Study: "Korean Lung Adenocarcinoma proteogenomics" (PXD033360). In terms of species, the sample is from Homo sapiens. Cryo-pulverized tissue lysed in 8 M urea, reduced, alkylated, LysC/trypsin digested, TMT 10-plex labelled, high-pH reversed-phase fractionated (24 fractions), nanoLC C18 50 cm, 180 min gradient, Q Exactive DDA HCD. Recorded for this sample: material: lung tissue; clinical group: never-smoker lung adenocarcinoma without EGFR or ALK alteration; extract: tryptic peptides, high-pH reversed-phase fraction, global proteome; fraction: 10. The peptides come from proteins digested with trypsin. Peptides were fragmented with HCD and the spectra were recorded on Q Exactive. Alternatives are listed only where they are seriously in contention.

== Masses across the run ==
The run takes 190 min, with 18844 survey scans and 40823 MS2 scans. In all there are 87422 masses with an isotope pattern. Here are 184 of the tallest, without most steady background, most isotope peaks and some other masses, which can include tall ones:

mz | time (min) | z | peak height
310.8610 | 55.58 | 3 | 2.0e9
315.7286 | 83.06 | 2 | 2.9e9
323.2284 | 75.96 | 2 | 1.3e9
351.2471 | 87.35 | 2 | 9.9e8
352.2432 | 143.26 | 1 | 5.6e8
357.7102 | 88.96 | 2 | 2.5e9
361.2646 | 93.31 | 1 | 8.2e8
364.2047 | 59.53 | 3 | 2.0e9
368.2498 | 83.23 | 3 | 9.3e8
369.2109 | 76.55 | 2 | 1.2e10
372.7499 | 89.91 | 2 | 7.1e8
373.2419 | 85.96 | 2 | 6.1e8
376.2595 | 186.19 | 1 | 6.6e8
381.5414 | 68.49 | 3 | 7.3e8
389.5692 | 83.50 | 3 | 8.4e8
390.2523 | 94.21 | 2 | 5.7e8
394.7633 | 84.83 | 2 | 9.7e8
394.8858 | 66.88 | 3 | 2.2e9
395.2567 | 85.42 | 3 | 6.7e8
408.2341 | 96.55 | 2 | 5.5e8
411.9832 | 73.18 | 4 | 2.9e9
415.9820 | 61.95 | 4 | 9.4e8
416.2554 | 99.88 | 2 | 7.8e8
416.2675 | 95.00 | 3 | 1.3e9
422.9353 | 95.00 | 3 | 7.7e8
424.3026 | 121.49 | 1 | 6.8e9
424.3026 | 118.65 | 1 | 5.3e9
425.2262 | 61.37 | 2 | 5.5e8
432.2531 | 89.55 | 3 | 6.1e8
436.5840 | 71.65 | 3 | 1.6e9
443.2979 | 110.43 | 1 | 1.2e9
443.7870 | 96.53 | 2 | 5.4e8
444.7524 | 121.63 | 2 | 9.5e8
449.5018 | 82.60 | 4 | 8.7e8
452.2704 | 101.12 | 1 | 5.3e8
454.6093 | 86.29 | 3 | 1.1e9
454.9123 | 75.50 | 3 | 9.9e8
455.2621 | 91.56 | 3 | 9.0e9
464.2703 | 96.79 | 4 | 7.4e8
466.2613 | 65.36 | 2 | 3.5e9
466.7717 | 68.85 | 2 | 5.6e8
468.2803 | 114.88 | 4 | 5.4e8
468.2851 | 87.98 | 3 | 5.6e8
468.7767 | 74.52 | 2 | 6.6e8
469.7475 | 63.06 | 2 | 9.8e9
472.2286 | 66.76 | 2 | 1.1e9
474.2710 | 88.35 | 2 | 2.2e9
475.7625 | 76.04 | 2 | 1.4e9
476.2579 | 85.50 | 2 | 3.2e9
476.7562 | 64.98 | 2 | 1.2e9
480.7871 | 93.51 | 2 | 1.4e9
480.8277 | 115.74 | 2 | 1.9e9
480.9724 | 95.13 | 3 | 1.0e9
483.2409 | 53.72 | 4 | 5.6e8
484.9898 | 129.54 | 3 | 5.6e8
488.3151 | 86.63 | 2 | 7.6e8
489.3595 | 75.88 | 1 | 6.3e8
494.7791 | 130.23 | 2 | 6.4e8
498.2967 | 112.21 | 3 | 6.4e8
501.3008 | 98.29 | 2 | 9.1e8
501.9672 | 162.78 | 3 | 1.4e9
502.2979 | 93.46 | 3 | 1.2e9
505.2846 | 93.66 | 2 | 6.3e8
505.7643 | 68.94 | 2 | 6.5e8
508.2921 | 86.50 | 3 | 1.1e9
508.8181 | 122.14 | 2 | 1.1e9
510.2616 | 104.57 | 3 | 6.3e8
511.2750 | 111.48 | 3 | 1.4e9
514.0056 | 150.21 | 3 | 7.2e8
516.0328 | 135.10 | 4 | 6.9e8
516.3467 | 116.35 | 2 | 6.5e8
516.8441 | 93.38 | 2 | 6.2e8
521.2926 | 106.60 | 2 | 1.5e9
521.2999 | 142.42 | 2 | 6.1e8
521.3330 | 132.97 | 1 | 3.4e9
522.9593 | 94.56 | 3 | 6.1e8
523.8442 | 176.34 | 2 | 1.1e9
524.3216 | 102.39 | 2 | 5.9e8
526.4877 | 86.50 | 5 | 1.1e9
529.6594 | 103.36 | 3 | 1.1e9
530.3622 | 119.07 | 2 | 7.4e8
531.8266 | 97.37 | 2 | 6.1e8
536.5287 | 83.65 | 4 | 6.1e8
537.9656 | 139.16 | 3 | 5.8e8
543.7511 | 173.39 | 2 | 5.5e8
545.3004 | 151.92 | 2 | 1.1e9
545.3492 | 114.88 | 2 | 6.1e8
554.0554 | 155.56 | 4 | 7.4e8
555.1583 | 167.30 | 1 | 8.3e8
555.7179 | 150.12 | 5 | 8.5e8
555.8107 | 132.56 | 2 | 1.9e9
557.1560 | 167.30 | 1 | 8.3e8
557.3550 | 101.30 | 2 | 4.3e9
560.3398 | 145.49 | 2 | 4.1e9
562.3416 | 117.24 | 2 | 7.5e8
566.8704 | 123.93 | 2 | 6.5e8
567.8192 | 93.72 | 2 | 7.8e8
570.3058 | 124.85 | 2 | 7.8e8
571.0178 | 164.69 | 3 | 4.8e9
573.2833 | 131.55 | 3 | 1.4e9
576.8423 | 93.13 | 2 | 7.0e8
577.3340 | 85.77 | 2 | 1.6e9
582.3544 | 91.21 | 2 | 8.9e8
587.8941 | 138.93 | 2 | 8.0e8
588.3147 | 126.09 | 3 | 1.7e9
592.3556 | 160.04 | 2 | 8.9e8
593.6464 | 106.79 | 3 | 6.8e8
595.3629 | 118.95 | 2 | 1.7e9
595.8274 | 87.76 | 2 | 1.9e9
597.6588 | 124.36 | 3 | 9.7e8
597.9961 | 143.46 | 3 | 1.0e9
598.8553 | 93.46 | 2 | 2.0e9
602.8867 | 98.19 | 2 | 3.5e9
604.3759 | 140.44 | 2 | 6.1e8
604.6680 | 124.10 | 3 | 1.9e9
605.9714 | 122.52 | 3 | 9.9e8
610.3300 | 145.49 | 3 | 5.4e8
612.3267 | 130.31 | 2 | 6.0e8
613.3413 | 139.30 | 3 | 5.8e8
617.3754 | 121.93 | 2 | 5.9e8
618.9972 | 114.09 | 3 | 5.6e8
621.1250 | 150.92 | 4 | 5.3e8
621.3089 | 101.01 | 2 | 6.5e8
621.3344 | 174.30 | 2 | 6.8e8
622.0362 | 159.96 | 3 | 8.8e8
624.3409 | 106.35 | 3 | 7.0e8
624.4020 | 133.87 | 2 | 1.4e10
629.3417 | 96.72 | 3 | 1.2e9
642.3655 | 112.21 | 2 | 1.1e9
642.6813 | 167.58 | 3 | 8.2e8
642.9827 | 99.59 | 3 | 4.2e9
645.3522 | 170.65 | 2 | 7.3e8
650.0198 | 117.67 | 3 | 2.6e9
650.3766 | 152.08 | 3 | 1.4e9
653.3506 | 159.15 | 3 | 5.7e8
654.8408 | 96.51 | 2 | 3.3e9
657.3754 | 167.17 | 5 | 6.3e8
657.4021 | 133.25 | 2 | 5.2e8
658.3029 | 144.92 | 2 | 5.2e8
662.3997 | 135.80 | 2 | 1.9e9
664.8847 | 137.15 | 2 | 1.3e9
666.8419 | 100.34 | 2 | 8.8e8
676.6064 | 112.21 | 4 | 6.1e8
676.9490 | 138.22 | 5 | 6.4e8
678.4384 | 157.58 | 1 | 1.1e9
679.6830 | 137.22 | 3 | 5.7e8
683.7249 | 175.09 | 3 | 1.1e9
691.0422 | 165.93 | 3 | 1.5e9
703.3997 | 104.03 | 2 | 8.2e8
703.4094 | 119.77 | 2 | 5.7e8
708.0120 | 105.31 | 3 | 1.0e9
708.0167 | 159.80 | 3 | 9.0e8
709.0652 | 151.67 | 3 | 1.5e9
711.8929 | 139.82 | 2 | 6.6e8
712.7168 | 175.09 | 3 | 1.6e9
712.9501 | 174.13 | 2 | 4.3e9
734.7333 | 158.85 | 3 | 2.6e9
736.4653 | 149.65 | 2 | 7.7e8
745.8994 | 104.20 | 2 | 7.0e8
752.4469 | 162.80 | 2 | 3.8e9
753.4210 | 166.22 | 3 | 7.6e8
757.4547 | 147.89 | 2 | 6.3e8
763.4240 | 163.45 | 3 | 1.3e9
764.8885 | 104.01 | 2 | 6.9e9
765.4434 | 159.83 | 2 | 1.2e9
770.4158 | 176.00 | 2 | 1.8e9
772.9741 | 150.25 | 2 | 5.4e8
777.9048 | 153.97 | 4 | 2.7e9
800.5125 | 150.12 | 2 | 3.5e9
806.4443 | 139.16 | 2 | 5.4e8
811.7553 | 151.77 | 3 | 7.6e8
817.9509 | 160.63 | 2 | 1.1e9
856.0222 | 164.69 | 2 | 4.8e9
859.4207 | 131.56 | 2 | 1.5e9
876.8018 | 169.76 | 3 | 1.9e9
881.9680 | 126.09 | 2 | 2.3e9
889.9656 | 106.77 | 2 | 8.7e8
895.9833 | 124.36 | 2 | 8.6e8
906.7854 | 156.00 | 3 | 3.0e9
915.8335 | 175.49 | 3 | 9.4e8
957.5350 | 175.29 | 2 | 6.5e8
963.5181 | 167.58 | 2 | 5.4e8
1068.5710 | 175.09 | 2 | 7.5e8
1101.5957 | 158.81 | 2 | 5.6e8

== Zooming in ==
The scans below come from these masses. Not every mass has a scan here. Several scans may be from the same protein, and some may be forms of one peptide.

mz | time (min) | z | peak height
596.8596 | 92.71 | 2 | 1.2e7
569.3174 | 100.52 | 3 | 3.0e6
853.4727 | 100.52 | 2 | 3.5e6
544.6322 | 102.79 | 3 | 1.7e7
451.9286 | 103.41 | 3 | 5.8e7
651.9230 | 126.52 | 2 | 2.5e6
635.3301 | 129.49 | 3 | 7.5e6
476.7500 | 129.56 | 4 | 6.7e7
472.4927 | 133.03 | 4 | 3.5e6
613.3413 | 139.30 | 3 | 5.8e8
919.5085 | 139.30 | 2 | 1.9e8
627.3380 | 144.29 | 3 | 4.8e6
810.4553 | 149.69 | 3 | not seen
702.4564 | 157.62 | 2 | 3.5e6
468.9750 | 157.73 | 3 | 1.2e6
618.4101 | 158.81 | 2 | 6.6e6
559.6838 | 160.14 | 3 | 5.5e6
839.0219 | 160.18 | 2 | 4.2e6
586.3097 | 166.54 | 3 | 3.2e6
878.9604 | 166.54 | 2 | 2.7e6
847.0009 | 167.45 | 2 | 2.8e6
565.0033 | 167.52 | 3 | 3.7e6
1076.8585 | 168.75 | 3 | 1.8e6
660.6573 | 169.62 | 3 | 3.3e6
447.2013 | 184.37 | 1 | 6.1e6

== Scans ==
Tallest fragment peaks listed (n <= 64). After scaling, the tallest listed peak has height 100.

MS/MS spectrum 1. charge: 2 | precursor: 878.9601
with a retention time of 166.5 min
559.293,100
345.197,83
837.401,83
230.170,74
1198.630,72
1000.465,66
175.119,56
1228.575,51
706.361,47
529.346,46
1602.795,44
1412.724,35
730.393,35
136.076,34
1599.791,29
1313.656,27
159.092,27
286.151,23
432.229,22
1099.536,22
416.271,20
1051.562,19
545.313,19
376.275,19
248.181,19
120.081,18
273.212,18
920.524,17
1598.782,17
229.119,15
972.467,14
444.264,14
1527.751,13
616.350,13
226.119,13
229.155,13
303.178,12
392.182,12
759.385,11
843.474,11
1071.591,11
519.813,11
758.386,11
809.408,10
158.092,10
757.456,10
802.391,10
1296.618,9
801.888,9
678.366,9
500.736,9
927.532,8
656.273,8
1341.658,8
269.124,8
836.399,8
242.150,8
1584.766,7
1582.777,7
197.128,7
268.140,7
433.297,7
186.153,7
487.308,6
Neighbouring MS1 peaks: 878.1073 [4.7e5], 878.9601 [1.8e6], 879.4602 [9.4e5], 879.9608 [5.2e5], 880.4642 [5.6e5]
Fragment assignments: 175.119 [y1 +R] | 303.178 [y2 +Q] | 529.346 [y4 +LI] | 757.456 [y6 +VE] | 920.524 [y7 +Y] | 1051.562 [y8 +M] | 1198.630 [y9 +F] | 1313.656 [y10 +D] | 1412.724 [y11 +V] | 345.197 [b1 +[+229.1629]-D] | 444.264 [b2 +V] | 559.293 [b3 +D] | 706.361 [b4 +F] | 837.401 [b5 +M] | 1000.465 [b6 +Y] | 1099.536 [b7 +V] | 1228.575 [b8 +E] | 1341.658 [b9 +L] | 158.092 [y1-NH3] | 286.151 [y2-NH3] | 1296.618 [y10-NH3] | 416.271 [a2] | 678.366 [a4] | 809.408 [a5] | 972.467 [a6] | 229.119 [VE internal] | 242.150 [IQ internal] | 392.182 [YVE internal] | 120.081 [immonium F] | 136.076 [immonium Y] | 230.170 [tag ion]
Ranking:
1. [+229.1629]-DVDFMYVELIQR, very strong, 99%

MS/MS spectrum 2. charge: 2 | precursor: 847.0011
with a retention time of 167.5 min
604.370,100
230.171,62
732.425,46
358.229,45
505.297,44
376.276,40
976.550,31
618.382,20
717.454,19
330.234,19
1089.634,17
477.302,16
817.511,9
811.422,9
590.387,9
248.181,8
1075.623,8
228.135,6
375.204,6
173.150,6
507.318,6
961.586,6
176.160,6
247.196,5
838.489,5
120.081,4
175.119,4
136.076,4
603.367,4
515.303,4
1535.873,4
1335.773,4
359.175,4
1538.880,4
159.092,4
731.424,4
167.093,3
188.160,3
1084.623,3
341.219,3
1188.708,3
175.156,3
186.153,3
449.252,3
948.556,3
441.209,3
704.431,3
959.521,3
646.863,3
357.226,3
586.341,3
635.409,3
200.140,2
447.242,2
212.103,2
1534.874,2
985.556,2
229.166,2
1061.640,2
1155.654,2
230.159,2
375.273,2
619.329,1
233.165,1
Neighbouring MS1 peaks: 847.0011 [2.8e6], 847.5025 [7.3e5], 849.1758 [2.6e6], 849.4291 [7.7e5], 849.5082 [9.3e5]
Fragment assignments: 376.276 [y1 +K[+229.1629]] | 507.318 [y2 +M] | 604.370 [y3 +P] | 717.454 [y4 +L] | 961.586 [y6 +LM] | 1075.623 [y7 +N] | 1188.708 [y8 +I] | 1335.773 [y9 +F] | 358.229 [b1 +[+229.1629]-Q] | 505.297 [b2 +F] | 618.382 [b3 +I] | 732.425 [b4 +N] | 976.550 [b6 +LM] | 1089.634 [b7 +L] | 586.341 [y8-NH3 2+] | 959.521 [b6-NH3] | 330.234 [a1] | 477.302 [a2] | 590.387 [a3] | 704.431 [a4] | 948.556 [a6] | 1061.640 [a7] | 838.489 [precursor-NH3 2+] | 200.140 [IN-CO internal] | 228.135 [IN internal] | 341.219 [INL internal] | 359.175 [NLM internal] | 375.204 [FIN internal] | 120.081 [immonium F] | 230.171 [tag ion]
Ranking:
1. [+229.1629]-QFINLMLPMK[+229.1629], very strong, 99%

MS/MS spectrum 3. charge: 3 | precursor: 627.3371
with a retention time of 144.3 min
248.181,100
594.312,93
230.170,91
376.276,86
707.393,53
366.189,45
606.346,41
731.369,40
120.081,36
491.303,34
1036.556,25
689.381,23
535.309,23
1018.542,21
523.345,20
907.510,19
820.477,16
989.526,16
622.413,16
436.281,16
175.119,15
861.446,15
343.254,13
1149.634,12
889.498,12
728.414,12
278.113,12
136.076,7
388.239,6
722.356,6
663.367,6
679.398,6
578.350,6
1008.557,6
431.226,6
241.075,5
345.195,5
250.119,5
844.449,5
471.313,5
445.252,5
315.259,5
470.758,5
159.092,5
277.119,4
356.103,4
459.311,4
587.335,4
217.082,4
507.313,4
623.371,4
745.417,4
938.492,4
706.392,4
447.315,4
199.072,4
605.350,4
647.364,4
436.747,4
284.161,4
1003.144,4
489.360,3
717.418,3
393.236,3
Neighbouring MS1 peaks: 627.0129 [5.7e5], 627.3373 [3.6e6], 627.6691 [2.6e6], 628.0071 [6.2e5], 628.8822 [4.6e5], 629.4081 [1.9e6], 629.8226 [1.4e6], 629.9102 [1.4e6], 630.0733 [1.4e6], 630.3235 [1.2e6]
Fragment assignments: 376.276 [y1 +K[+229.1629]] | 491.303 [y2 +D] | 594.312 [y3 +C] | 731.369 [y4 +H] | 366.189 [y4 2+] | 844.449 [y5 +L] | 388.239 [b2 +[+229.1629]-GT] | 535.309 [b3 +F] | 606.346 [b4 +A] | 707.393 [b5 +T] | 820.477 [b6 +L] | 907.510 [b7 +S] | 1036.556 [b8 +E] | 1149.634 [b9 +L] | 689.381 [b5-H2O] | 889.498 [b7-H2O] | 1018.542 [b8-H2O] | 507.313 [a3] | 578.350 [a4] | 679.398 [a5] | 1008.557 [a8] | 199.072 [SE-H2O internal] | 217.082 [SE internal] | 241.075 [HC internal] | 356.103 [HCD internal] | 120.081 [immonium F] | 230.170 [tag ion]
Ranking:
1. [+229.1629]-GTFATLSELHCDK[+229.1629], very strong, 99%

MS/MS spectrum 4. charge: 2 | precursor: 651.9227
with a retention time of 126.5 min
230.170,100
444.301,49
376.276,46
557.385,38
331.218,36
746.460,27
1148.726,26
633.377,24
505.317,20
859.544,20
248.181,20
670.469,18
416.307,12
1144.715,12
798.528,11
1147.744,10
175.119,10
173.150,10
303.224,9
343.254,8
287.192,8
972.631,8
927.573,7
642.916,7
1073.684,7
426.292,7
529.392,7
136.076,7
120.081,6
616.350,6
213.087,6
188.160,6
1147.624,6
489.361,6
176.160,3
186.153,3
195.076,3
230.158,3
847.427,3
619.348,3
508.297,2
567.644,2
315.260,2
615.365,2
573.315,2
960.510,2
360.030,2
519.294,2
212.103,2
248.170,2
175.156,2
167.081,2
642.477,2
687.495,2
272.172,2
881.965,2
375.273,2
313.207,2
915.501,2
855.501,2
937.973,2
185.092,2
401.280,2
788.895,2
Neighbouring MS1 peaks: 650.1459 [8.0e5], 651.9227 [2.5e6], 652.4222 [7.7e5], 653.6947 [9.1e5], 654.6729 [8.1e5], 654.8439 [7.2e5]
Fragment assignments: 376.276 [y1 +K[+229.1629]] | 505.317 [y2 +E] | 633.377 [y3 +Q] | 746.460 [y4 +L] | 859.544 [y5 +I] | 972.631 [y6 +I] | 331.218 [b1 +[+229.1629]-T] | 444.301 [b2 +I] | 557.385 [b3 +I] | 670.469 [b4 +L] | 798.528 [b5 +Q] | 927.573 [b6 +E] | 615.365 [y3-H2O] | 616.350 [y3-NH3] | 426.292 [b2-H2O] | 303.224 [a1] | 416.307 [a2] | 529.392 [a3] | 642.477 [a4] | 642.916 [precursor-H2O 2+] | 230.170 [tag ion]
Ranking:
1. [+229.1629]-TIILQEK[+229.1629], very weak, 25%
2. [+229.1629]-TLLLQEK[+229.1629], very weak, 25%
3. [+229.1629]-TILLQEK[+229.1629], very weak, 25%
4. [+229.1629]-TLILQEK[+229.1629], very weak, 25%

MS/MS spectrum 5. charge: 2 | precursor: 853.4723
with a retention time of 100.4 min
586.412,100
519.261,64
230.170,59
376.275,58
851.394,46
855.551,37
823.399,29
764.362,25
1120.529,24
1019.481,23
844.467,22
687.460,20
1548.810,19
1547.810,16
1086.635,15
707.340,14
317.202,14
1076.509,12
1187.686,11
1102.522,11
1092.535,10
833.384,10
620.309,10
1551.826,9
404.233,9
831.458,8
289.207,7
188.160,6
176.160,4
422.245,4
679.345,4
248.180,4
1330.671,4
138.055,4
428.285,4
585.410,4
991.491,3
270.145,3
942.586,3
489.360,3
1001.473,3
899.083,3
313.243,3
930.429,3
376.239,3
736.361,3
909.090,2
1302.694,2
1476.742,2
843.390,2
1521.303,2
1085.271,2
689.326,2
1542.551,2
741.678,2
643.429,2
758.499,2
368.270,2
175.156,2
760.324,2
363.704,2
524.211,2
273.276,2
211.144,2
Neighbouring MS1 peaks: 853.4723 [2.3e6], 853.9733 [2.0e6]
Fragment assignments: 376.275 [y1 +K[+229.1629]] | 489.360 [y2 +L] | 586.412 [y3 +P] | 687.460 [y4 +T] | 758.499 [y5 +A] | 855.551 [y6 +P] | 942.586 [y7 +S] | 1086.635 [y9 +SG] | 1187.686 [y10 +T] | 317.202 [b1 +[+229.1629]-S] | 404.233 [b2 +S] | 519.261 [b3 +D] | 620.309 [b4 +T] | 707.340 [b5 +S] | 764.362 [b6 +G] | 851.394 [b7 +S] | 1019.481 [b9 +PA] | 1120.529 [b10 +T] | 1330.671 [b12 +PL] | 689.326 [b5-H2O] | 833.384 [b7-H2O] | 930.429 [b8-H2O] | 1001.473 [b9-H2O] | 1102.522 [b10-H2O] | 289.207 [a1] | 376.239 [a2] | 679.345 [a5] | 823.399 [a7] | 991.491 [a9] | 1092.535 [a10] | 844.467 [precursor-H2O 2+] | 211.144 [PL internal] | 270.145 [PAT internal] | 230.170 [tag ion]
Ranking:
1. [+229.1629]-SSDTSGSPATPLK[+229.1629], very strong, 99%

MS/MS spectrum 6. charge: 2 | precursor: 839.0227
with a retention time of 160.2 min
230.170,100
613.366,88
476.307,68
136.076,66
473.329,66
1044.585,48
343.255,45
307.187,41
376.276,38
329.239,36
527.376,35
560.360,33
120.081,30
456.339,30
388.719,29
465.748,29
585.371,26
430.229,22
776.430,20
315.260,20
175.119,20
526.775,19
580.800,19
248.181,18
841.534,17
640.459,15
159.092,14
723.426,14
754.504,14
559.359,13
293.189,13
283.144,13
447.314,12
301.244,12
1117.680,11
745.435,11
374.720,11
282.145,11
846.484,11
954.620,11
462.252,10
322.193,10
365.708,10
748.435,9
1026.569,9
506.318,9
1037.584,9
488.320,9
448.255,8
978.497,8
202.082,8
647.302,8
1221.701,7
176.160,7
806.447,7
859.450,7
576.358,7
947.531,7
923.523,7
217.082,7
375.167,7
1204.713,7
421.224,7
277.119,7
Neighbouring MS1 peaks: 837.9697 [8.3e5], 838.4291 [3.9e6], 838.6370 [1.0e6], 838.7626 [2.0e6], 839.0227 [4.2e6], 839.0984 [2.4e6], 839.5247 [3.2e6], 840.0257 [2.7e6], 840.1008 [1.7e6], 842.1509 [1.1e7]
Fragment assignments: 376.276 [y1 +K[+229.1629]] | 473.329 [y2 +P] | 560.360 [y3 +S] | 723.426 [y4 +Y] | 1037.584 [y7 +NSL] | 1221.701 [y9 +AL] | 343.255 [b1 +[+229.1629]-L] | 456.339 [b2 +L] | 527.376 [b3 +A] | 640.459 [b4 +L] | 754.504 [b5 +N] | 841.534 [b6 +S] | 954.620 [b7 +L] | 1117.680 [b8 +Y] | 1204.713 [b9 +S] | 315.260 [a1] | 136.076 [immonium Y] | 230.170 [tag ion]
Ranking:
1. [+229.1629]-LLALNSLYSPK[+229.1629], very strong, 99%

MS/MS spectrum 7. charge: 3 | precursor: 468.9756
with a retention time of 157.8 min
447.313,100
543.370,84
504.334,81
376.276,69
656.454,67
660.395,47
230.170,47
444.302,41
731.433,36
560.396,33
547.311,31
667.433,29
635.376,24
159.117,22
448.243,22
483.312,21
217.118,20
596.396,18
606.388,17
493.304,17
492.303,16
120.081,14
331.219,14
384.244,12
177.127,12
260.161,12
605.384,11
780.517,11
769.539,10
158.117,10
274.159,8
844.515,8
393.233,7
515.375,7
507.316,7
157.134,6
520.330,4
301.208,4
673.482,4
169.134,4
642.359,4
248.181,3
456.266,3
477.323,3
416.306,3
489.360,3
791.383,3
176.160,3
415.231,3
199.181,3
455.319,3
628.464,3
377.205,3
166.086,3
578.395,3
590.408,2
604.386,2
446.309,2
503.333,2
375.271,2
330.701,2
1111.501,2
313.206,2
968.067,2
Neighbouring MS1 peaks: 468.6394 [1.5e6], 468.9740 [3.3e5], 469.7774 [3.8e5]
Fragment assignments: 376.276 [y1 +K[+229.1629]] | 447.313 [y2 +A] | 560.396 [y3 +L] | 673.482 [y4 +L] | 377.205 [b1 +[+229.1629]-M[+15.9949]] | 448.243 [b2 +A] | 547.311 [b3 +V] | 660.395 [b4 +L] | 731.433 [b5 +A] | 844.515 [b6 +L] | 543.370 [y3-NH3] | 656.454 [y4-NH3] | 384.244 [b2-CH4SO] | 483.312 [b3-CH4SO] | 596.396 [b4-CH4SO] | 667.433 [b5-CH4SO] | 780.517 [b6-CH4SO] | 230.170 [tag ion]
Ranking:
1. [+229.1629]-M[+15.9949]AVLALLAK[+229.1629] as its M+1 isotope, very strong, 99%

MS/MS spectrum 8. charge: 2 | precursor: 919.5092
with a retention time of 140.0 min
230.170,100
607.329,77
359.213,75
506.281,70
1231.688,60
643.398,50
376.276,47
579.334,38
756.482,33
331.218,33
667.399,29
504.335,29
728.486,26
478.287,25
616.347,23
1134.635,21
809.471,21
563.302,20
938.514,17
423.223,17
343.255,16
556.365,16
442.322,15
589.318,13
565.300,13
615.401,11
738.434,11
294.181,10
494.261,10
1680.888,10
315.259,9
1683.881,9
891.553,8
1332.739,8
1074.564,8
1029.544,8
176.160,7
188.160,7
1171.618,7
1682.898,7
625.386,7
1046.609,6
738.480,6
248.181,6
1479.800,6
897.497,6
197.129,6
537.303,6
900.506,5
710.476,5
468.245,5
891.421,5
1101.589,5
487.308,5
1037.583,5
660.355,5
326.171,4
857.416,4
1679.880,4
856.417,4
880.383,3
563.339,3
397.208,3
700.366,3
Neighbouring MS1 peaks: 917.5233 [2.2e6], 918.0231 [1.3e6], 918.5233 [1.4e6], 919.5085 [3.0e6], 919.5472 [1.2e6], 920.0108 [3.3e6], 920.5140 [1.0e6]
Fragment assignments: 376.276 [y1 +K[+229.1629]] | 504.335 [y2 +Q] | 667.399 [y3 +Y] | 738.434 [y4 +A] | 809.471 [y5 +A] | 938.514 [y6 +Q[+0.9840]] | 1037.583 [y7 +V] | 1134.635 [y8 +P] | 1231.688 [y9 +P] | 616.347 [y9 2+] | 1332.739 [y10 +T] | 1479.800 [y11 +F] | 359.213 [b1 +[+229.1629]-E] | 506.281 [b2 +F] | 607.329 [b3 +T] | 900.506 [b6 +PPV] | 1029.544 [b7 +Q[+0.9840]] | 1171.618 [b9 +AA] | 487.308 [y2-NH3] | 589.318 [b3-H2O] | 331.218 [a1] | 478.287 [a2] | 579.334 [a3] | 197.129 [PV internal] | 294.181 [PPV internal] | 326.171 [PVQ[+0.9840] internal] | 397.208 [PVQ[+0.9840]A internal] | 423.223 [PPVQ[+0.9840] internal] | 468.245 [PVQ[+0.9840]AA internal] | 494.261 [PPVQ[+0.9840]A internal] | 565.300 [PPVQ[+0.9840]AA internal] | 230.170 [tag ion]
Ranking:
1. [+229.1629]-EFTPPVQ[+0.9840]AAYQK[+229.1629], very strong, 99%

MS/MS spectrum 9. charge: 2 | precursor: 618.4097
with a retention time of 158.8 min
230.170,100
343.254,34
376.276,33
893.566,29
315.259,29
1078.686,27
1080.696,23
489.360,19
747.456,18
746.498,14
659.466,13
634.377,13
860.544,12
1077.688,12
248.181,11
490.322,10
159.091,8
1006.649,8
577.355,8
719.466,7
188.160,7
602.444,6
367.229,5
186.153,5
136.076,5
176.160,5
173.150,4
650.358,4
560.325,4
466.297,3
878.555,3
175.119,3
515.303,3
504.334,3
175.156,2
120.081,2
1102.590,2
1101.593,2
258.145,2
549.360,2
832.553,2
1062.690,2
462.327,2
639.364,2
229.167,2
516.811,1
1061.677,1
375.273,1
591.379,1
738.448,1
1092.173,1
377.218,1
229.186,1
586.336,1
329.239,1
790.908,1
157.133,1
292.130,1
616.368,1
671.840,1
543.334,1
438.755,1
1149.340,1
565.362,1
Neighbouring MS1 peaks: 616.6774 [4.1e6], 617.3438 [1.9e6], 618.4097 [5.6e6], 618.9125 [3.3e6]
Fragment assignments: 376.276 [y1 +K[+229.1629]] | 489.360 [y2 +L] | 602.444 [y3 +I] | 659.466 [y4 +G] | 746.498 [y5 +S] | 893.566 [y6 +F] | 343.254 [b1 +[+229.1629]-L] | 490.322 [b2 +F] | 577.355 [b3 +S] | 634.377 [b4 +G] | 747.456 [b5 +I] | 860.544 [b6 +L] | 616.368 [b4-H2O] | 315.259 [a1] | 462.327 [a2] | 549.360 [a3] | 719.466 [a5] | 832.553 [a6] | 258.145 [SGI internal] | 292.130 [FSG internal] | 120.081 [immonium F] | 230.170 [tag ion]
Ranking:
1. [+229.1629]-LFSGILK[+229.1629], moderate, 65%
2. [+229.1629]-IFSGLLK[+229.1629], very weak, 35%

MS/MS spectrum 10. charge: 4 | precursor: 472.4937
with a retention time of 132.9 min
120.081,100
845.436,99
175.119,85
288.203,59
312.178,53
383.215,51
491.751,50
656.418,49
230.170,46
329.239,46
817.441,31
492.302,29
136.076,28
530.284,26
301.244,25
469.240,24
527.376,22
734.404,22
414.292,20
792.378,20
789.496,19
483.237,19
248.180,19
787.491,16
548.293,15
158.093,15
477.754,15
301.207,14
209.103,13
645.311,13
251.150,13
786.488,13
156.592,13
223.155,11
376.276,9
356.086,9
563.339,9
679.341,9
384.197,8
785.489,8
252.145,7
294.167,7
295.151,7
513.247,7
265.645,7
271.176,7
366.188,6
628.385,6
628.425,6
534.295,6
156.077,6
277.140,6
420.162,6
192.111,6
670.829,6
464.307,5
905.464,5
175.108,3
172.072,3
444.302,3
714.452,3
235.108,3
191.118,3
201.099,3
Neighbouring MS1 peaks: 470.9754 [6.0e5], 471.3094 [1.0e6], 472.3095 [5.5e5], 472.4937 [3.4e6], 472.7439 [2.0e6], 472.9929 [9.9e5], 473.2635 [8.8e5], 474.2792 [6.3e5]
Fragment assignments: 175.119 [y1 +R] | 312.178 [y2 +H] | 156.592 [y2 2+] | 383.215 [y3 +A] | 192.111 [y3 2+] | 530.284 [y4 +F] | 265.645 [y4 2+] | 645.311 [y5 +D] | 792.378 [y6 +F] | 905.464 [y7 +L] | 329.239 [b1 +[+229.1629]-V] | 492.302 [b2 +Y] | 563.339 [b3 +A] | 734.404 [b5 +NG] | 845.436 [b6 +Q[-17.0265]] | 491.751 [b7 2+ +H] | 548.293 [b8 2+ +L] | 679.341 [b10 2+ +FD] | 158.093 [y1-NH3] | 294.167 [y2-H2O] | 295.151 [y2-NH3] | 366.188 [y3-NH3] | 483.237 [b7-NH3 2+] | 670.829 [b10-NH3 2+] | 301.244 [a1] | 464.307 [a2] | 817.441 [a6] | 172.072 [NG internal] | 209.103 [AH internal] | 223.155 [HL-CO internal] | 235.108 [YA internal] | 251.150 [HL internal] | 420.162 [NGQ[-17.0265]H internal] | 513.247 [HLFD internal] | 120.081 [immonium F] | 136.076 [immonium Y] | 230.170 [tag ion]
Ranking:
1. [+229.1629]-VYANGQ[-17.0265]HLFDFAHR, moderate, 70%
2. [+229.1629]-VYAN[-17.0265]GQHLFDFAHR, very weak, 5%

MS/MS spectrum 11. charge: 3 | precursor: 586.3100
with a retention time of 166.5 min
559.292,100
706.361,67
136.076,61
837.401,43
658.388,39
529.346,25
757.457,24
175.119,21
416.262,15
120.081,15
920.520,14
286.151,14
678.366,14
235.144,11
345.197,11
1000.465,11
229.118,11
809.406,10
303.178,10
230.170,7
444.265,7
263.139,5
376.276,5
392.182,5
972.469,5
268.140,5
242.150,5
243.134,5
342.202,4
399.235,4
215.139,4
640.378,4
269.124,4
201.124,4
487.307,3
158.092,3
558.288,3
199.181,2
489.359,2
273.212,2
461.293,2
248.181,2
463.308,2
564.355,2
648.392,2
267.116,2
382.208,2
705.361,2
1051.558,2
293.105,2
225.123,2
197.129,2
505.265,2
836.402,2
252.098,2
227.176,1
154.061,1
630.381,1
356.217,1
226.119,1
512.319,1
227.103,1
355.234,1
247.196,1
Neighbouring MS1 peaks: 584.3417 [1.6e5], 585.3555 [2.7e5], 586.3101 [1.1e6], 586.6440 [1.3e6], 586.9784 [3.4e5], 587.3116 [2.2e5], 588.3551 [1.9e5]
The same neutral mass as scan 1, at another charge and at about the same time. The peaks in common include that scan's b5, b6, y1, y2, y4, y6, y7 and y8.
Fragment assignments: 175.119 [y1 +R] | 303.178 [y2 +Q] | 416.262 [y3 +I] | 529.346 [y4 +L] | 658.388 [y5 +E] | 757.457 [y6 +V] | 920.520 [y7 +Y] | 1051.558 [y8 +M] | 345.197 [b1 +[+229.1629]-D] | 444.265 [b2 +V] | 559.292 [b3 +D] | 706.361 [b4 +F] | 837.401 [b5 +M] | 1000.465 [b6 +Y] | 158.092 [y1-NH3] | 286.151 [y2-NH3] | 399.235 [y3-NH3] | 512.319 [y4-NH3] | 640.378 [y5-H2O] | 678.366 [a4] | 809.406 [a5] | 972.469 [a6] | 199.181 [LI-CO internal] | 201.124 [VE-CO internal] | 215.139 [EL-CO internal] | 225.123 [EL-H2O internal] | 227.176 [LI internal] | 229.118 [VE internal] | 235.144 [YV-CO internal] | 242.150 [IQ internal] | 243.134 [EL internal] | 263.139 [YV internal] | 342.202 [VEL internal] | 355.234 [LIQ internal] | 356.217 [ELI internal] | 392.182 [YVE internal] | 505.265 [YVEL internal] | 120.081 [immonium F] | 136.076 [immonium Y] | 230.170 [tag ion]
Ranking:
1. [+229.1629]-DVDFMYVELIQR, very strong, 99%

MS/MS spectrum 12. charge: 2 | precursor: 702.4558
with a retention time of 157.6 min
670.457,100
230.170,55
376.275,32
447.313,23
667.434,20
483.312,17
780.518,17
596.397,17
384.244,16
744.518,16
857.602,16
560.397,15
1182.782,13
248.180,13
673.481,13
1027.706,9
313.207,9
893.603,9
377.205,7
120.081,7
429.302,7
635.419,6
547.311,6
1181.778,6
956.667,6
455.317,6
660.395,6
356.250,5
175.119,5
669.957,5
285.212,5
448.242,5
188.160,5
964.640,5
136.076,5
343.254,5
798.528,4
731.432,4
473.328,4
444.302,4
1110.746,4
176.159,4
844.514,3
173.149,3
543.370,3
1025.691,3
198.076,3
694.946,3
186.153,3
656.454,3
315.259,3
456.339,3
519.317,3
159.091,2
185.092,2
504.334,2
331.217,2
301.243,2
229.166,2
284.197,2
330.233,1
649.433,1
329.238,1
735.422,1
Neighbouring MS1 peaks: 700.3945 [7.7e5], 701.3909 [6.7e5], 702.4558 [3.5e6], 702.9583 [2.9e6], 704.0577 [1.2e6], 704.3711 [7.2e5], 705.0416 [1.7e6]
Fragment assignments: 376.275 [y1 +K[+229.1629]] | 447.313 [y2 +A] | 560.397 [y3 +L] | 673.481 [y4 +L] | 744.518 [y5 +A] | 857.602 [y6 +L] | 429.302 [y6 2+] | 956.667 [y7 +V] | 1027.706 [y8 +A] | 377.205 [b1 +[+229.1629]-M[+15.9949]] | 448.242 [b2 +A] | 547.311 [b3 +V] | 660.395 [b4 +L] | 731.432 [b5 +A] | 844.514 [b6 +L] | 543.370 [y3-NH3] | 656.454 [y4-NH3] | 384.244 [b2-CH4SO] | 483.312 [b3-CH4SO] | 596.397 [b4-CH4SO] | 667.434 [b5-CH4SO] | 780.518 [b6-CH4SO] | 893.603 [b7-CH4SO] | 964.640 [b8-CH4SO] | 519.317 [a3] | 670.457 [precursor-CH4SO 2+] | 284.197 [AVL internal] | 230.170 [tag ion]
Ranking:
1. [+229.1629]-M[+15.9949]AVLALLAK[+229.1629], very strong, 99%

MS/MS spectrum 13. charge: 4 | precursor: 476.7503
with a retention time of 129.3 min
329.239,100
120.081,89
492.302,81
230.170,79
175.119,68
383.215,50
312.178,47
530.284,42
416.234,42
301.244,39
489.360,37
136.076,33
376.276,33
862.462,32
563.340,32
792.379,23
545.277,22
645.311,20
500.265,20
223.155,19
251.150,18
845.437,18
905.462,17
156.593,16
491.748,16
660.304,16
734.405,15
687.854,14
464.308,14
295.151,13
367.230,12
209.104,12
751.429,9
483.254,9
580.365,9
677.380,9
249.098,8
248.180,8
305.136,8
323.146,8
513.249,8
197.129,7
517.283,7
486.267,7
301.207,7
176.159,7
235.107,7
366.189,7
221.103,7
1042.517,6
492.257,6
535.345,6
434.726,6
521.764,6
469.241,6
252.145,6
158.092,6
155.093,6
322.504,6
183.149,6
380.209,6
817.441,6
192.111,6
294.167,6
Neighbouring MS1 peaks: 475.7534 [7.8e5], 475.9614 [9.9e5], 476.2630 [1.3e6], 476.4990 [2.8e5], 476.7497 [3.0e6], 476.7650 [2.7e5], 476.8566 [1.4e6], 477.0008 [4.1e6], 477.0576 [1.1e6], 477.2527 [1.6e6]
Fragment assignments: 175.119 [y1 +R] | 312.178 [y2 +H] | 156.593 [y2 2+] | 383.215 [y3 +A] | 192.111 [y3 2+] | 530.284 [y4 +F] | 645.311 [y5 +D] | 792.379 [y6 +F] | 905.462 [y7 +L] | 1042.517 [y8 +H] | 521.764 [y8 2+] | 329.239 [b1 +[+229.1629]-V] | 492.302 [b2 +Y] | 563.340 [b3 +A] | 677.380 [b4 +N] | 734.405 [b5 +G] | 862.462 [b6 +Q] | 500.265 [b7 2+ +H] | 687.854 [b10 2+ +LFD] | 158.092 [y1-NH3] | 294.167 [y2-H2O] | 295.151 [y2-NH3] | 366.189 [y3-NH3] | 845.437 [b6-NH3] | 491.748 [b7-NH3 2+] | 301.244 [a1] | 464.308 [a2] | 535.345 [a3] | 209.104 [AH internal] | 223.155 [HL-CO internal] | 235.107 [YA internal] | 251.150 [HL internal] | 323.146 [GQH internal] | 513.249 [HLFD internal] | 120.081 [immonium F] | 136.076 [immonium Y] | 230.170 [tag ion]
Ranking:
1. [+229.1629]-VYANGQHLFDFAHR, very strong, 99%

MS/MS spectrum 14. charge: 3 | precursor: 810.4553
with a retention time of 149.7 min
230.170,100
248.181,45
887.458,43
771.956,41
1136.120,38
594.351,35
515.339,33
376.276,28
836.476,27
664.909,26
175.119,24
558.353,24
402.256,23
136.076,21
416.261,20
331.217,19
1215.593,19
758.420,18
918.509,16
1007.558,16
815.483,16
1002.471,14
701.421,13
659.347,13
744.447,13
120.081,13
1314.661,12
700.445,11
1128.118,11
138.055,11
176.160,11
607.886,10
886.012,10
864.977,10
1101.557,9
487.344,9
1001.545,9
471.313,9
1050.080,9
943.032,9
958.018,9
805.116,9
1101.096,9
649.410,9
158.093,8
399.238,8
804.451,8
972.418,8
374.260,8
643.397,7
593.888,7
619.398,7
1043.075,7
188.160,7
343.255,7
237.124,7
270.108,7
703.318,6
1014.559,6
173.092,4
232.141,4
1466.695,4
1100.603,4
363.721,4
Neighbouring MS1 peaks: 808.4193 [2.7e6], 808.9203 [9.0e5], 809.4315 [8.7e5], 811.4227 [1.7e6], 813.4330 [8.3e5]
Fragment assignments: 175.119 [y1 +R] | 232.141 [y2 +G] | 416.261 [y4 +AL] | 659.347 [y7 +GGE] | 758.420 [y8 +V] | 887.458 [y9 +E] | 1101.557 [y11 +VD] | 1215.593 [y12 +N] | 1314.661 [y13 +V] | 864.977 [y15 2+ +GK[+229.1629]] | 958.018 [y16 2+ +W] | 1014.559 [y17 2+ +L] | 1050.080 [y18 2+ +A] | 331.217 [b1 +[+229.1629]-T] | 402.256 [b2 +A] | 515.339 [b3 +L] | 701.421 [b4 +W] | 558.353 [b6 2+ +GK[+229.1629]] | 607.886 [b7 2+ +V] | 664.909 [b8 2+ +N] | 771.956 [b10 2+ +VD] | 836.476 [b11 2+ +E] | 886.012 [b12 2+ +V] | 943.032 [b14 2+ +GG] | 1007.558 [b15 2+ +E] | 1043.075 [b16 2+ +A] | 1128.118 [b18 2+ +LG] | 158.093 [y1-NH3] | 399.238 [y4-NH3] | 374.260 [a2] | 487.344 [a3] | 804.451 [precursor-H2O 3+] | 230.170 [tag ion]
Ranking:
1. [+229.1629]-TALWGK[+229.1629]VNVDEVGGEALGR, very strong, 99%

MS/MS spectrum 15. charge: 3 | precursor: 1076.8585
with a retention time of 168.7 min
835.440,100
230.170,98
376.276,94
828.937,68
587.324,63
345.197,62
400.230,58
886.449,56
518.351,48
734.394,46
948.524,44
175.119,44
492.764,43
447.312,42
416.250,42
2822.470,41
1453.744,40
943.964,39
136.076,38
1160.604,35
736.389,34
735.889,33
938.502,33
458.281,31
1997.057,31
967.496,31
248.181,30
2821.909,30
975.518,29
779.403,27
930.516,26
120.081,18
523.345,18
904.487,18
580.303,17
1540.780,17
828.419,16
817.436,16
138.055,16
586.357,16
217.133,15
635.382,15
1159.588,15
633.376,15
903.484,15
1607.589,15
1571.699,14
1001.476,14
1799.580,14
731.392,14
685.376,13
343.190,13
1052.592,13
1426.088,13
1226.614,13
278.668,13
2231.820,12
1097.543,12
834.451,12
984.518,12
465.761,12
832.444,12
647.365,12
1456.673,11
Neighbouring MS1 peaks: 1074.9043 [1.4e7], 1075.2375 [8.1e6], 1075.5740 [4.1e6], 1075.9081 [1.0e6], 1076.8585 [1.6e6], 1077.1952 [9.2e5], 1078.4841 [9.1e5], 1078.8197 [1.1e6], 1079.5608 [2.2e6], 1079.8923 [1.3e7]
Fragment assignments: none
Ranking: no confident match

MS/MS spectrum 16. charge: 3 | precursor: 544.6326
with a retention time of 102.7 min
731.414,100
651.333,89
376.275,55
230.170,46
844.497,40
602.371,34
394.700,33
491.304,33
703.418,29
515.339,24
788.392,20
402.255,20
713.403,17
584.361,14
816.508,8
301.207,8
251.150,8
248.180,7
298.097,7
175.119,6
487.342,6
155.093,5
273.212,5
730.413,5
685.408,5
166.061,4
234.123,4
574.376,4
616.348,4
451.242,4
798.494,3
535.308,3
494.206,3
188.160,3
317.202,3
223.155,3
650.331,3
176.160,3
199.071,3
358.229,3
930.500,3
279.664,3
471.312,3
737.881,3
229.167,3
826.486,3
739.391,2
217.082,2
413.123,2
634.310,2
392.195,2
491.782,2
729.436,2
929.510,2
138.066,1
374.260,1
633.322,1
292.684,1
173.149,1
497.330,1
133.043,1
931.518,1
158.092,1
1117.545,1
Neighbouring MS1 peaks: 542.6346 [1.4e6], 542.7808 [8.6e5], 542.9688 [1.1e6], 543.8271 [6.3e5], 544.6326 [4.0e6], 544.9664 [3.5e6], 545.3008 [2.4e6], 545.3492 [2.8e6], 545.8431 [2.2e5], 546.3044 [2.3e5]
Fragment assignments: 376.275 [y1 +K[+229.1629]] | 491.304 [y2 +D] | 651.333 [y3 +C[+57.0215]] | 788.392 [y4 +H] | 394.700 [y4 2+] | 451.242 [y5 2+ +L] | 1117.545 [y7 +SE] | 301.207 [b1 +[+229.1629]-A] | 402.255 [b2 +T] | 515.339 [b3 +L] | 602.371 [b4 +S] | 731.414 [b5 +E] | 844.497 [b6 +L] | 633.322 [y3-H2O] | 634.310 [y3-NH3] | 497.330 [b3-H2O] | 584.361 [b4-H2O] | 713.403 [b5-H2O] | 826.486 [b6-H2O] | 273.212 [a1] | 374.260 [a2] | 487.342 [a3] | 574.376 [a4] | 703.418 [a5] | 816.508 [a6] | 199.071 [SE-H2O internal] | 217.082 [SE internal] | 223.155 [LH-CO internal] | 251.150 [LH internal] | 298.097 [HC[+57.0215] internal] | 413.123 [HC[+57.0215]D internal] | 133.043 [immonium C(cam)] | 230.170 [tag ion]
Ranking:
1. [+229.1629]-ATLSELHC[+57.0215]DK[+229.1629], very strong, 99%

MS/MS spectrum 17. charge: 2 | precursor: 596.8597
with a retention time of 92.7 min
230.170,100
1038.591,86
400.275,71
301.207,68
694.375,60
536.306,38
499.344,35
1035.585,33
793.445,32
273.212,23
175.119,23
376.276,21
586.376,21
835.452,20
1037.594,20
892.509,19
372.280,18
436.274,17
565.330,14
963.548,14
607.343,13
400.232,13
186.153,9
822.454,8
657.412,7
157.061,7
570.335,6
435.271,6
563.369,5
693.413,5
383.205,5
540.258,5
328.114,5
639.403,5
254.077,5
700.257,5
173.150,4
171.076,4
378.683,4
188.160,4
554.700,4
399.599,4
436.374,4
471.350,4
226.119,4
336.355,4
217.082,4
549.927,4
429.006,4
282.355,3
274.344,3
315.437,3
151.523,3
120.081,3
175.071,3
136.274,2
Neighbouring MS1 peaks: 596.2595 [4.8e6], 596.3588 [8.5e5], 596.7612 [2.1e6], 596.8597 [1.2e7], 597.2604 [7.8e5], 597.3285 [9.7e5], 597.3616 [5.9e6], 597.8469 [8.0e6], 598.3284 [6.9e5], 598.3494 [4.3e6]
Fragment assignments: 376.276 [y1 +K[+229.1629]] | 536.306 [y2 +C[+57.0215]] | 607.343 [y3 +A] | 694.375 [y4 +S] | 793.445 [y5 +V] | 892.509 [y6 +V] | 301.207 [b1 +[+229.1629]-A] | 400.275 [b2 +V] | 499.344 [b3 +V] | 586.376 [b4 +S] | 657.412 [b5 +A] | 639.403 [b5-H2O] | 273.212 [a1] | 372.280 [a2] | 471.350 [a3] | 230.170 [tag ion]
Ranking:
1. [+229.1629]-AVVSAC[+57.0215]K[+229.1629], very strong, 99%

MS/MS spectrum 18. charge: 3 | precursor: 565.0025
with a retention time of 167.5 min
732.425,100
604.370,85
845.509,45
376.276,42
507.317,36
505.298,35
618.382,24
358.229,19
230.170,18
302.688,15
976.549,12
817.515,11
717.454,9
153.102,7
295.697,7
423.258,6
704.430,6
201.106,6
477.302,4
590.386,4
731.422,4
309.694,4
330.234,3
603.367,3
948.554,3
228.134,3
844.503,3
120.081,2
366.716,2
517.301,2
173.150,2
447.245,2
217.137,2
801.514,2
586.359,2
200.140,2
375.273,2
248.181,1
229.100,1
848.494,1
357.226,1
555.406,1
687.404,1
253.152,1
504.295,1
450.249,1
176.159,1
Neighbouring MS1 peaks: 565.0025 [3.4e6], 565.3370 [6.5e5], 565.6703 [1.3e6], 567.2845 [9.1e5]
The same neutral mass as scan 2, at another charge and at about the same time. Shared peaks include scan 2's b2, b3, b4, b6, y1, y2, y3 and y4.
Fragment assignments: 376.276 [y1 +K[+229.1629]] | 507.317 [y2 +M] | 604.370 [y3 +P] | 302.688 [y3 2+] | 717.454 [y4 +L] | 848.494 [y5 +M] | 358.229 [b1 +[+229.1629]-Q] | 505.298 [b2 +F] | 618.382 [b3 +I] | 732.425 [b4 +N] | 845.509 [b5 +L] | 976.549 [b6 +M] | 586.359 [y3-H2O] | 330.234 [a1] | 477.302 [a2] | 590.386 [a3] | 704.430 [a4] | 817.515 [a5] | 948.554 [a6] | 200.140 [IN-CO internal] | 201.106 [PM-CO internal] | 228.134 [IN internal] | 229.100 [PM internal] | 120.081 [immonium F] | 230.170 [tag ion]
Ranking:
1. [+229.1629]-QFINLMLPMK[+229.1629], very strong, 99%

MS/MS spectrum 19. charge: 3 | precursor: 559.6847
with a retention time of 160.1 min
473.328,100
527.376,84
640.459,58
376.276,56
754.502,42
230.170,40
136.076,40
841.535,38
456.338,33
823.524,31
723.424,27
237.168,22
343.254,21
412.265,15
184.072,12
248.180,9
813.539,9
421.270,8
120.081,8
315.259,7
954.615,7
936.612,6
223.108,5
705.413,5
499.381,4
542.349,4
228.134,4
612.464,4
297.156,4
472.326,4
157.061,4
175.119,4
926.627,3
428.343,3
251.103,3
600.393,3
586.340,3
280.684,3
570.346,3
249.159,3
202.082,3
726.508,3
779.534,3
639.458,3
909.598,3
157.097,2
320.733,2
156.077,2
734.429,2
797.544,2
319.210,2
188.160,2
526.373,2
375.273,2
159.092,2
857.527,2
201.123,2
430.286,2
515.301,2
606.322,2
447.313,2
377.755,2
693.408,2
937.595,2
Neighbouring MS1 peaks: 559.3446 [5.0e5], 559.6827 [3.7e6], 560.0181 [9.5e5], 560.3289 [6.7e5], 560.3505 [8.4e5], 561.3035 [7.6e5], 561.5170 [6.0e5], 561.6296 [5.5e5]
The same neutral mass as scan 6, in a different charge state and at about the same time. Shared peaks include that scan's b3, b4, b5, b6, b7, y1, y2 and y4.
Fragment assignments: 376.276 [y1 +K[+229.1629]] | 473.328 [y2 +P] | 237.168 [y2 2+] | 280.684 [y3 2+ +S] | 723.424 [y4 +Y] | 343.254 [b1 +[+229.1629]-L] | 456.338 [b2 +L] | 527.376 [b3 +A] | 640.459 [b4 +L] | 754.502 [b5 +N] | 841.535 [b6 +S] | 954.615 [b7 +L] | 542.349 [y3-H2O] | 705.413 [y4-H2O] | 823.524 [b6-H2O] | 936.612 [b7-H2O] | 937.595 [b7-NH3] | 315.259 [a1] | 428.343 [a2] | 499.381 [a3] | 612.464 [a4] | 726.508 [a5] | 813.539 [a6] | 926.627 [a7] | 184.072 [NS-H2O internal] | 201.123 [SL internal] | 202.082 [NS internal] | 223.108 [YS-CO internal] | 228.134 [LN internal] | 251.103 [YS internal] | 136.076 [immonium Y] | 230.170 [tag ion]
Ranking:
1. [+229.1629]-LLALNSLYSPK[+229.1629], very strong, 99%

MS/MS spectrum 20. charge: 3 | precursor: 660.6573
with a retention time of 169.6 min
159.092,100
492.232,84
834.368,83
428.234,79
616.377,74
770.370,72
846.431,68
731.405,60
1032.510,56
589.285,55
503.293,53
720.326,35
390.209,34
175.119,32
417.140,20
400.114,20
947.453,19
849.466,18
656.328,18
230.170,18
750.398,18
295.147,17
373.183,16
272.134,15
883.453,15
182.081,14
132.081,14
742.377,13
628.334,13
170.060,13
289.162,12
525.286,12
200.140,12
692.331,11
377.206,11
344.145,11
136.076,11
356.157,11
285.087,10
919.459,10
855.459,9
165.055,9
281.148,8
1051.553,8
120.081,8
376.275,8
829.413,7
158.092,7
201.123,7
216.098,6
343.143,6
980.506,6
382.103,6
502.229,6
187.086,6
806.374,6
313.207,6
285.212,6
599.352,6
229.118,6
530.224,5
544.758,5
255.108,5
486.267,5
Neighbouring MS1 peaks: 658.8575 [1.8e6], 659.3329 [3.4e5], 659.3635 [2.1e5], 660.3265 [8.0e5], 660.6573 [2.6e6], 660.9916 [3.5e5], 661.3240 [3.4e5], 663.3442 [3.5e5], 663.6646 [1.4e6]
Fragment assignments: 175.119 [y1 +R] | 289.162 [y2 +N] | 390.209 [y3 +T] | 503.293 [y4 +I] | 616.377 [y5 +I] | 731.405 [y6 +D] | 846.431 [y7 +D] | 1032.510 [y8 +W] | 377.206 [b1 +[+229.1629]-M[+15.9949]] | 492.232 [b2 +D] | 589.285 [b3 +P] | 720.326 [b4 +M] | 834.368 [b5 +N] | 947.453 [b6 +I] | 158.092 [y1-NH3] | 272.134 [y2-NH3] | 373.183 [y3-NH3] | 486.267 [y4-NH3] | 599.352 [y5-NH3] | 829.413 [y7-NH3] | 428.234 [b2-CH4SO] | 525.286 [b3-CH4SO] | 656.328 [b4-CH4SO] | 770.370 [b5-CH4SO] | 883.453 [b6-CH4SO] | 692.331 [a4] | 806.374 [a5] | 919.459 [a6] | 201.123 [DI-CO internal] | 216.098 [TN internal] | 229.118 [DI internal] | 343.143 [PMN internal] | 344.145 [DDI internal] | 417.140 [WDD internal] | 530.224 [IWDD internal] | 159.092 [immonium W] | 230.170 [tag ion]
Ranking:
1. [+229.1629]-M[+15.9949]DPMNIWDDIITNR as its M+1 isotope, very strong, 99%

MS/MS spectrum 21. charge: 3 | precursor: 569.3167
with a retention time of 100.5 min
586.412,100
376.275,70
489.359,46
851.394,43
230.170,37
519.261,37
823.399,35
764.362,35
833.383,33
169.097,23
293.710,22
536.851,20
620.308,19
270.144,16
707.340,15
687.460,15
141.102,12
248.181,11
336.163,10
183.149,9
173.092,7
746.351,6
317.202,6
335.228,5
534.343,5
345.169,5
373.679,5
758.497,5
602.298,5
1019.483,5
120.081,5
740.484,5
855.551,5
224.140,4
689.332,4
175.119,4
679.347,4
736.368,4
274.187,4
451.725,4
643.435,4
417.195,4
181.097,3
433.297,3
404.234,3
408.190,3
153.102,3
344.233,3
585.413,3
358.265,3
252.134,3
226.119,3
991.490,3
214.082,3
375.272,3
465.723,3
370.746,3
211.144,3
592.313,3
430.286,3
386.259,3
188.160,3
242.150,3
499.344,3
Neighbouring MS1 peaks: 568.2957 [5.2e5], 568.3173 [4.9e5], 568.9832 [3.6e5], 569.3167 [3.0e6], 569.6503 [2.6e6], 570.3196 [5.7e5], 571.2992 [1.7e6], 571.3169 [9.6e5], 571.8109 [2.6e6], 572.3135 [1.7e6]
Same neutral mass as scan 5, in a different charge state and at about the same time. Recurring here: scan 5's b7, b9, y1, y2, y3, y4, y5 and y6.
Fragment assignments: 376.275 [y1 +K[+229.1629]] | 489.359 [y2 +L] | 586.412 [y3 +P] | 293.710 [y3 2+] | 687.460 [y4 +T] | 344.233 [y4 2+] | 758.497 [y5 +A] | 855.551 [y6 +P] | 317.202 [b1 +[+229.1629]-S] | 404.234 [b2 +S] | 519.261 [b3 +D] | 620.308 [b4 +T] | 707.340 [b5 +S] | 764.362 [b6 +G] | 851.394 [b7 +S] | 1019.483 [b9 +PA] | 358.265 [y1-H2O] | 335.228 [y4-H2O 2+] | 740.484 [y5-H2O] | 370.746 [y5-H2O 2+] | 602.298 [b4-H2O] | 689.332 [b5-H2O] | 746.351 [b6-H2O] | 833.383 [b7-H2O] | 592.313 [a4] | 679.347 [a5] | 736.368 [a6] | 823.399 [a7] | 991.490 [a9] | 141.102 [PA-CO internal] | 169.097 [PA internal] | 173.092 [AT internal] | 183.149 [PL-CO internal] | 211.144 [PL internal] | 252.134 [PAT-H2O internal] | 270.144 [PAT internal] | 230.170 [tag ion]
Ranking:
1. [+229.1629]-SSDTSGSPATPLK[+229.1629], very strong, 99%

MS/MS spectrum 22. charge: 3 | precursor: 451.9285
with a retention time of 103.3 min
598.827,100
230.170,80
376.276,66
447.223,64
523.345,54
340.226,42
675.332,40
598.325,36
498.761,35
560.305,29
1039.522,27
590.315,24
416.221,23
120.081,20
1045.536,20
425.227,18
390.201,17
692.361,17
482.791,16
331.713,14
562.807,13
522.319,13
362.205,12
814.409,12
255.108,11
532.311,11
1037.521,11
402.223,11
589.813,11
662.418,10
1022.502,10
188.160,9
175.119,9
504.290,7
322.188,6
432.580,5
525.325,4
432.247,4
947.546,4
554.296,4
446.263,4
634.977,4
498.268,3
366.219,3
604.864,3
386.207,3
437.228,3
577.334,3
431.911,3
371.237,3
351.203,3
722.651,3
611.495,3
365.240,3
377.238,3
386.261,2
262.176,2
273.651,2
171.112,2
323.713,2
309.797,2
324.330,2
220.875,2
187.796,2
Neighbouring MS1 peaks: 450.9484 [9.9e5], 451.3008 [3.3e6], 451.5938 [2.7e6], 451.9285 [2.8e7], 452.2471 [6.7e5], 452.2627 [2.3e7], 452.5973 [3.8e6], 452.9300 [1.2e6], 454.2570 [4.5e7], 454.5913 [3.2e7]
Fragment assignments: 376.276 [y1 +K[+229.1629]] | 523.345 [y2 +F] | 262.176 [y2 2+] | 340.226 [y3 2+ +R] | 482.791 [y6 2+ +GLD] | 390.201 [b1 +[+229.1629]-C[+57.0215]] | 447.223 [b2 +G] | 560.305 [b3 +L] | 675.332 [b4 +D] | 416.221 [b5 2+ +R] | 662.418 [y3-NH3] | 331.713 [y3-NH3 2+] | 947.546 [y6-NH3] | 814.409 [b5-NH3] | 362.205 [a1] | 532.311 [a3] | 171.112 [GL internal] | 120.081 [immonium F] | 230.170 [tag ion]
Ranking:
1. [+229.1629]-C[+57.0215]GLDRFK[+229.1629], very strong, 99%

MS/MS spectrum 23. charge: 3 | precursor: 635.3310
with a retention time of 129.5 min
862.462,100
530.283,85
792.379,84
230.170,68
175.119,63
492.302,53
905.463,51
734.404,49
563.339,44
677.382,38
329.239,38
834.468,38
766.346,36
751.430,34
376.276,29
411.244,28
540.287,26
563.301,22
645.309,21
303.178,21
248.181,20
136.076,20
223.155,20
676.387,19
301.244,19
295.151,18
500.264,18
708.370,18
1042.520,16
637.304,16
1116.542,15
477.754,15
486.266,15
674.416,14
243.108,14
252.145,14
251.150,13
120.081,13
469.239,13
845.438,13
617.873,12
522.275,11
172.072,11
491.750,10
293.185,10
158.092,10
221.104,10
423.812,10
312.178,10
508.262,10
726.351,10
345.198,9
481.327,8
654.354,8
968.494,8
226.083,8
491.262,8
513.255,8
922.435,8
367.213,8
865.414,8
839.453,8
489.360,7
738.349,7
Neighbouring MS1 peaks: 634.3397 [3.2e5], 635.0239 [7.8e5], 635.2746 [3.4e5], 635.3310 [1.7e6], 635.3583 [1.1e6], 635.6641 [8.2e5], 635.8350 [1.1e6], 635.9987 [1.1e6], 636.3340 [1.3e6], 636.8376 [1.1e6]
The same neutral mass as scan 13, in a different charge state and at about the same time. Recurring here: scan 13's b7 2+, y1, y2, y4, y5, y6, y7 and y8.
Fragment assignments: 175.119 [y1 +R] | 312.178 [y2 +H] | 530.283 [y4 +FA] | 645.309 [y5 +D] | 792.379 [y6 +F] | 905.463 [y7 +L] | 1042.520 [y8 +H] | 329.239 [b1 +[+229.1629]-V] | 492.302 [b2 +Y] | 563.339 [b3 +A] | 677.382 [b4 +N] | 734.404 [b5 +G] | 862.462 [b6 +Q] | 500.264 [b7 2+ +H] | 158.092 [y1-NH3] | 295.151 [y2-NH3] | 513.255 [y4-NH3] | 845.438 [b6-NH3] | 491.262 [b7-H2O 2+] | 491.750 [b7-NH3 2+] | 301.244 [a1] | 834.468 [a6] | 172.072 [NG internal] | 223.155 [HL-CO internal] | 243.108 [ANG internal] | 251.150 [HL internal] | 120.081 [immonium F] | 136.076 [immonium Y] | 230.170 [tag ion]
Ranking:
1. [+229.1629]-VYANGQHLFDFAHR, very strong, 99%

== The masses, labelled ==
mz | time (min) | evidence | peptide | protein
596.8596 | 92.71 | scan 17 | [+229.1629]-AVVSAC[+57.0215]K[+229.1629] | PRKDC
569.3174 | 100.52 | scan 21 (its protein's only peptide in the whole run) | [+229.1629]-SSDTSGSPATPLK[+229.1629] | APBB1IP (rests on one peptide)
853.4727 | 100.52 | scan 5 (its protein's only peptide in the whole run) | [+229.1629]-SSDTSGSPATPLK[+229.1629] | APBB1IP (rests on one peptide)
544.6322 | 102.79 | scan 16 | [+229.1629]-ATLSELHC[+57.0215]DK[+229.1629] | HBB (or a close relative)
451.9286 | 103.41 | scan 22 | [+229.1629]-C[+57.0215]GLDRFK[+229.1629] | LGALS4
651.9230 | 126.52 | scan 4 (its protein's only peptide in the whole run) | [+229.1629]-TIILQEK[+229.1629] (I or L uncertain) | HMMR (or a close relative) (rests on one peptide)
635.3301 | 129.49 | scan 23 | [+229.1629]-VYANGQHLFDFAHR | LGALS4
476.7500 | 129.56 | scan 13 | [+229.1629]-VYANGQHLFDFAHR | LGALS4
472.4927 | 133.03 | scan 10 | [+229.1629]-VYANGQ[-17.0265]HLFDFAHR (uncertain) | LGALS4, if the peptide is right
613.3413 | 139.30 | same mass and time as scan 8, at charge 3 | [+229.1629]-EFTPPVQ[+0.9840]AAYQK[+229.1629] | HBB (or a close relative)
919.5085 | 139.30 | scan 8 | [+229.1629]-EFTPPVQ[+0.9840]AAYQK[+229.1629] | HBB (or a close relative)
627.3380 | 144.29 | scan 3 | [+229.1629]-GTFATLSELHCDK[+229.1629] | HBB (or a close relative)
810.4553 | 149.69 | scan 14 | [+229.1629]-TALWGK[+229.1629]VNVDEVGGEALGR | HBB (or a close relative)
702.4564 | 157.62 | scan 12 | [+229.1629]-M[+15.9949]AVLALLAK[+229.1629] | PRKDC
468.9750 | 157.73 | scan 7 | [+229.1629]-M[+15.9949]AVLALLAK[+229.1629] as its M+1 isotope | PRKDC
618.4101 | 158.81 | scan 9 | [+229.1629]-LFSGILK[+229.1629] (I or L uncertain) | PRKDC (or a close relative)
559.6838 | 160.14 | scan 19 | [+229.1629]-LLALNSLYSPK[+229.1629] | PRKDC
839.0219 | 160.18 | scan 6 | [+229.1629]-LLALNSLYSPK[+229.1629] | PRKDC
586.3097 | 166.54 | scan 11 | [+229.1629]-DVDFMYVELIQR | PRKDC
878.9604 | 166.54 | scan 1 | [+229.1629]-DVDFMYVELIQR | PRKDC
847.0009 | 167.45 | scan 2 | [+229.1629]-QFINLMLPMK[+229.1629] | PRKDC
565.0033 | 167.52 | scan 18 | [+229.1629]-QFINLMLPMK[+229.1629] | PRKDC
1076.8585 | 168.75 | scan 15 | unassigned | -
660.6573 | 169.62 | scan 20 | [+229.1629]-M[+15.9949]DPMNIWDDIITNR as its M+1 isotope | PRKDC
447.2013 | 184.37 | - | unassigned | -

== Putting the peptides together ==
- Scans 1, 2, 6, 7, 9, 11, 12, 17, 18, 19 and 20: 7 peptides of DNA-dependent protein kinase catalytic subunit (PRKDC, P78527). These scans cover residues 380-391, 1450-1456, 1643-1651, 2539-2549, 2812-2818, 3173-3186 and 3966-3975 of its 4128 residues. 1 of the peptides could also come from a close relative.
- Scans 3, 8, 14 and 16: 4 peptides of Hemoglobin subunit beta (HBB, P68871). These scans cover residues 13-31, 84-96 and 122-133 of its 147 residues.
- Scans 13, 22 and 23: 2 peptides of Galectin-4 (LGALS4, P56470). These scans cover residues 280-300 of its 323 residues. Scan 10 may belong here too.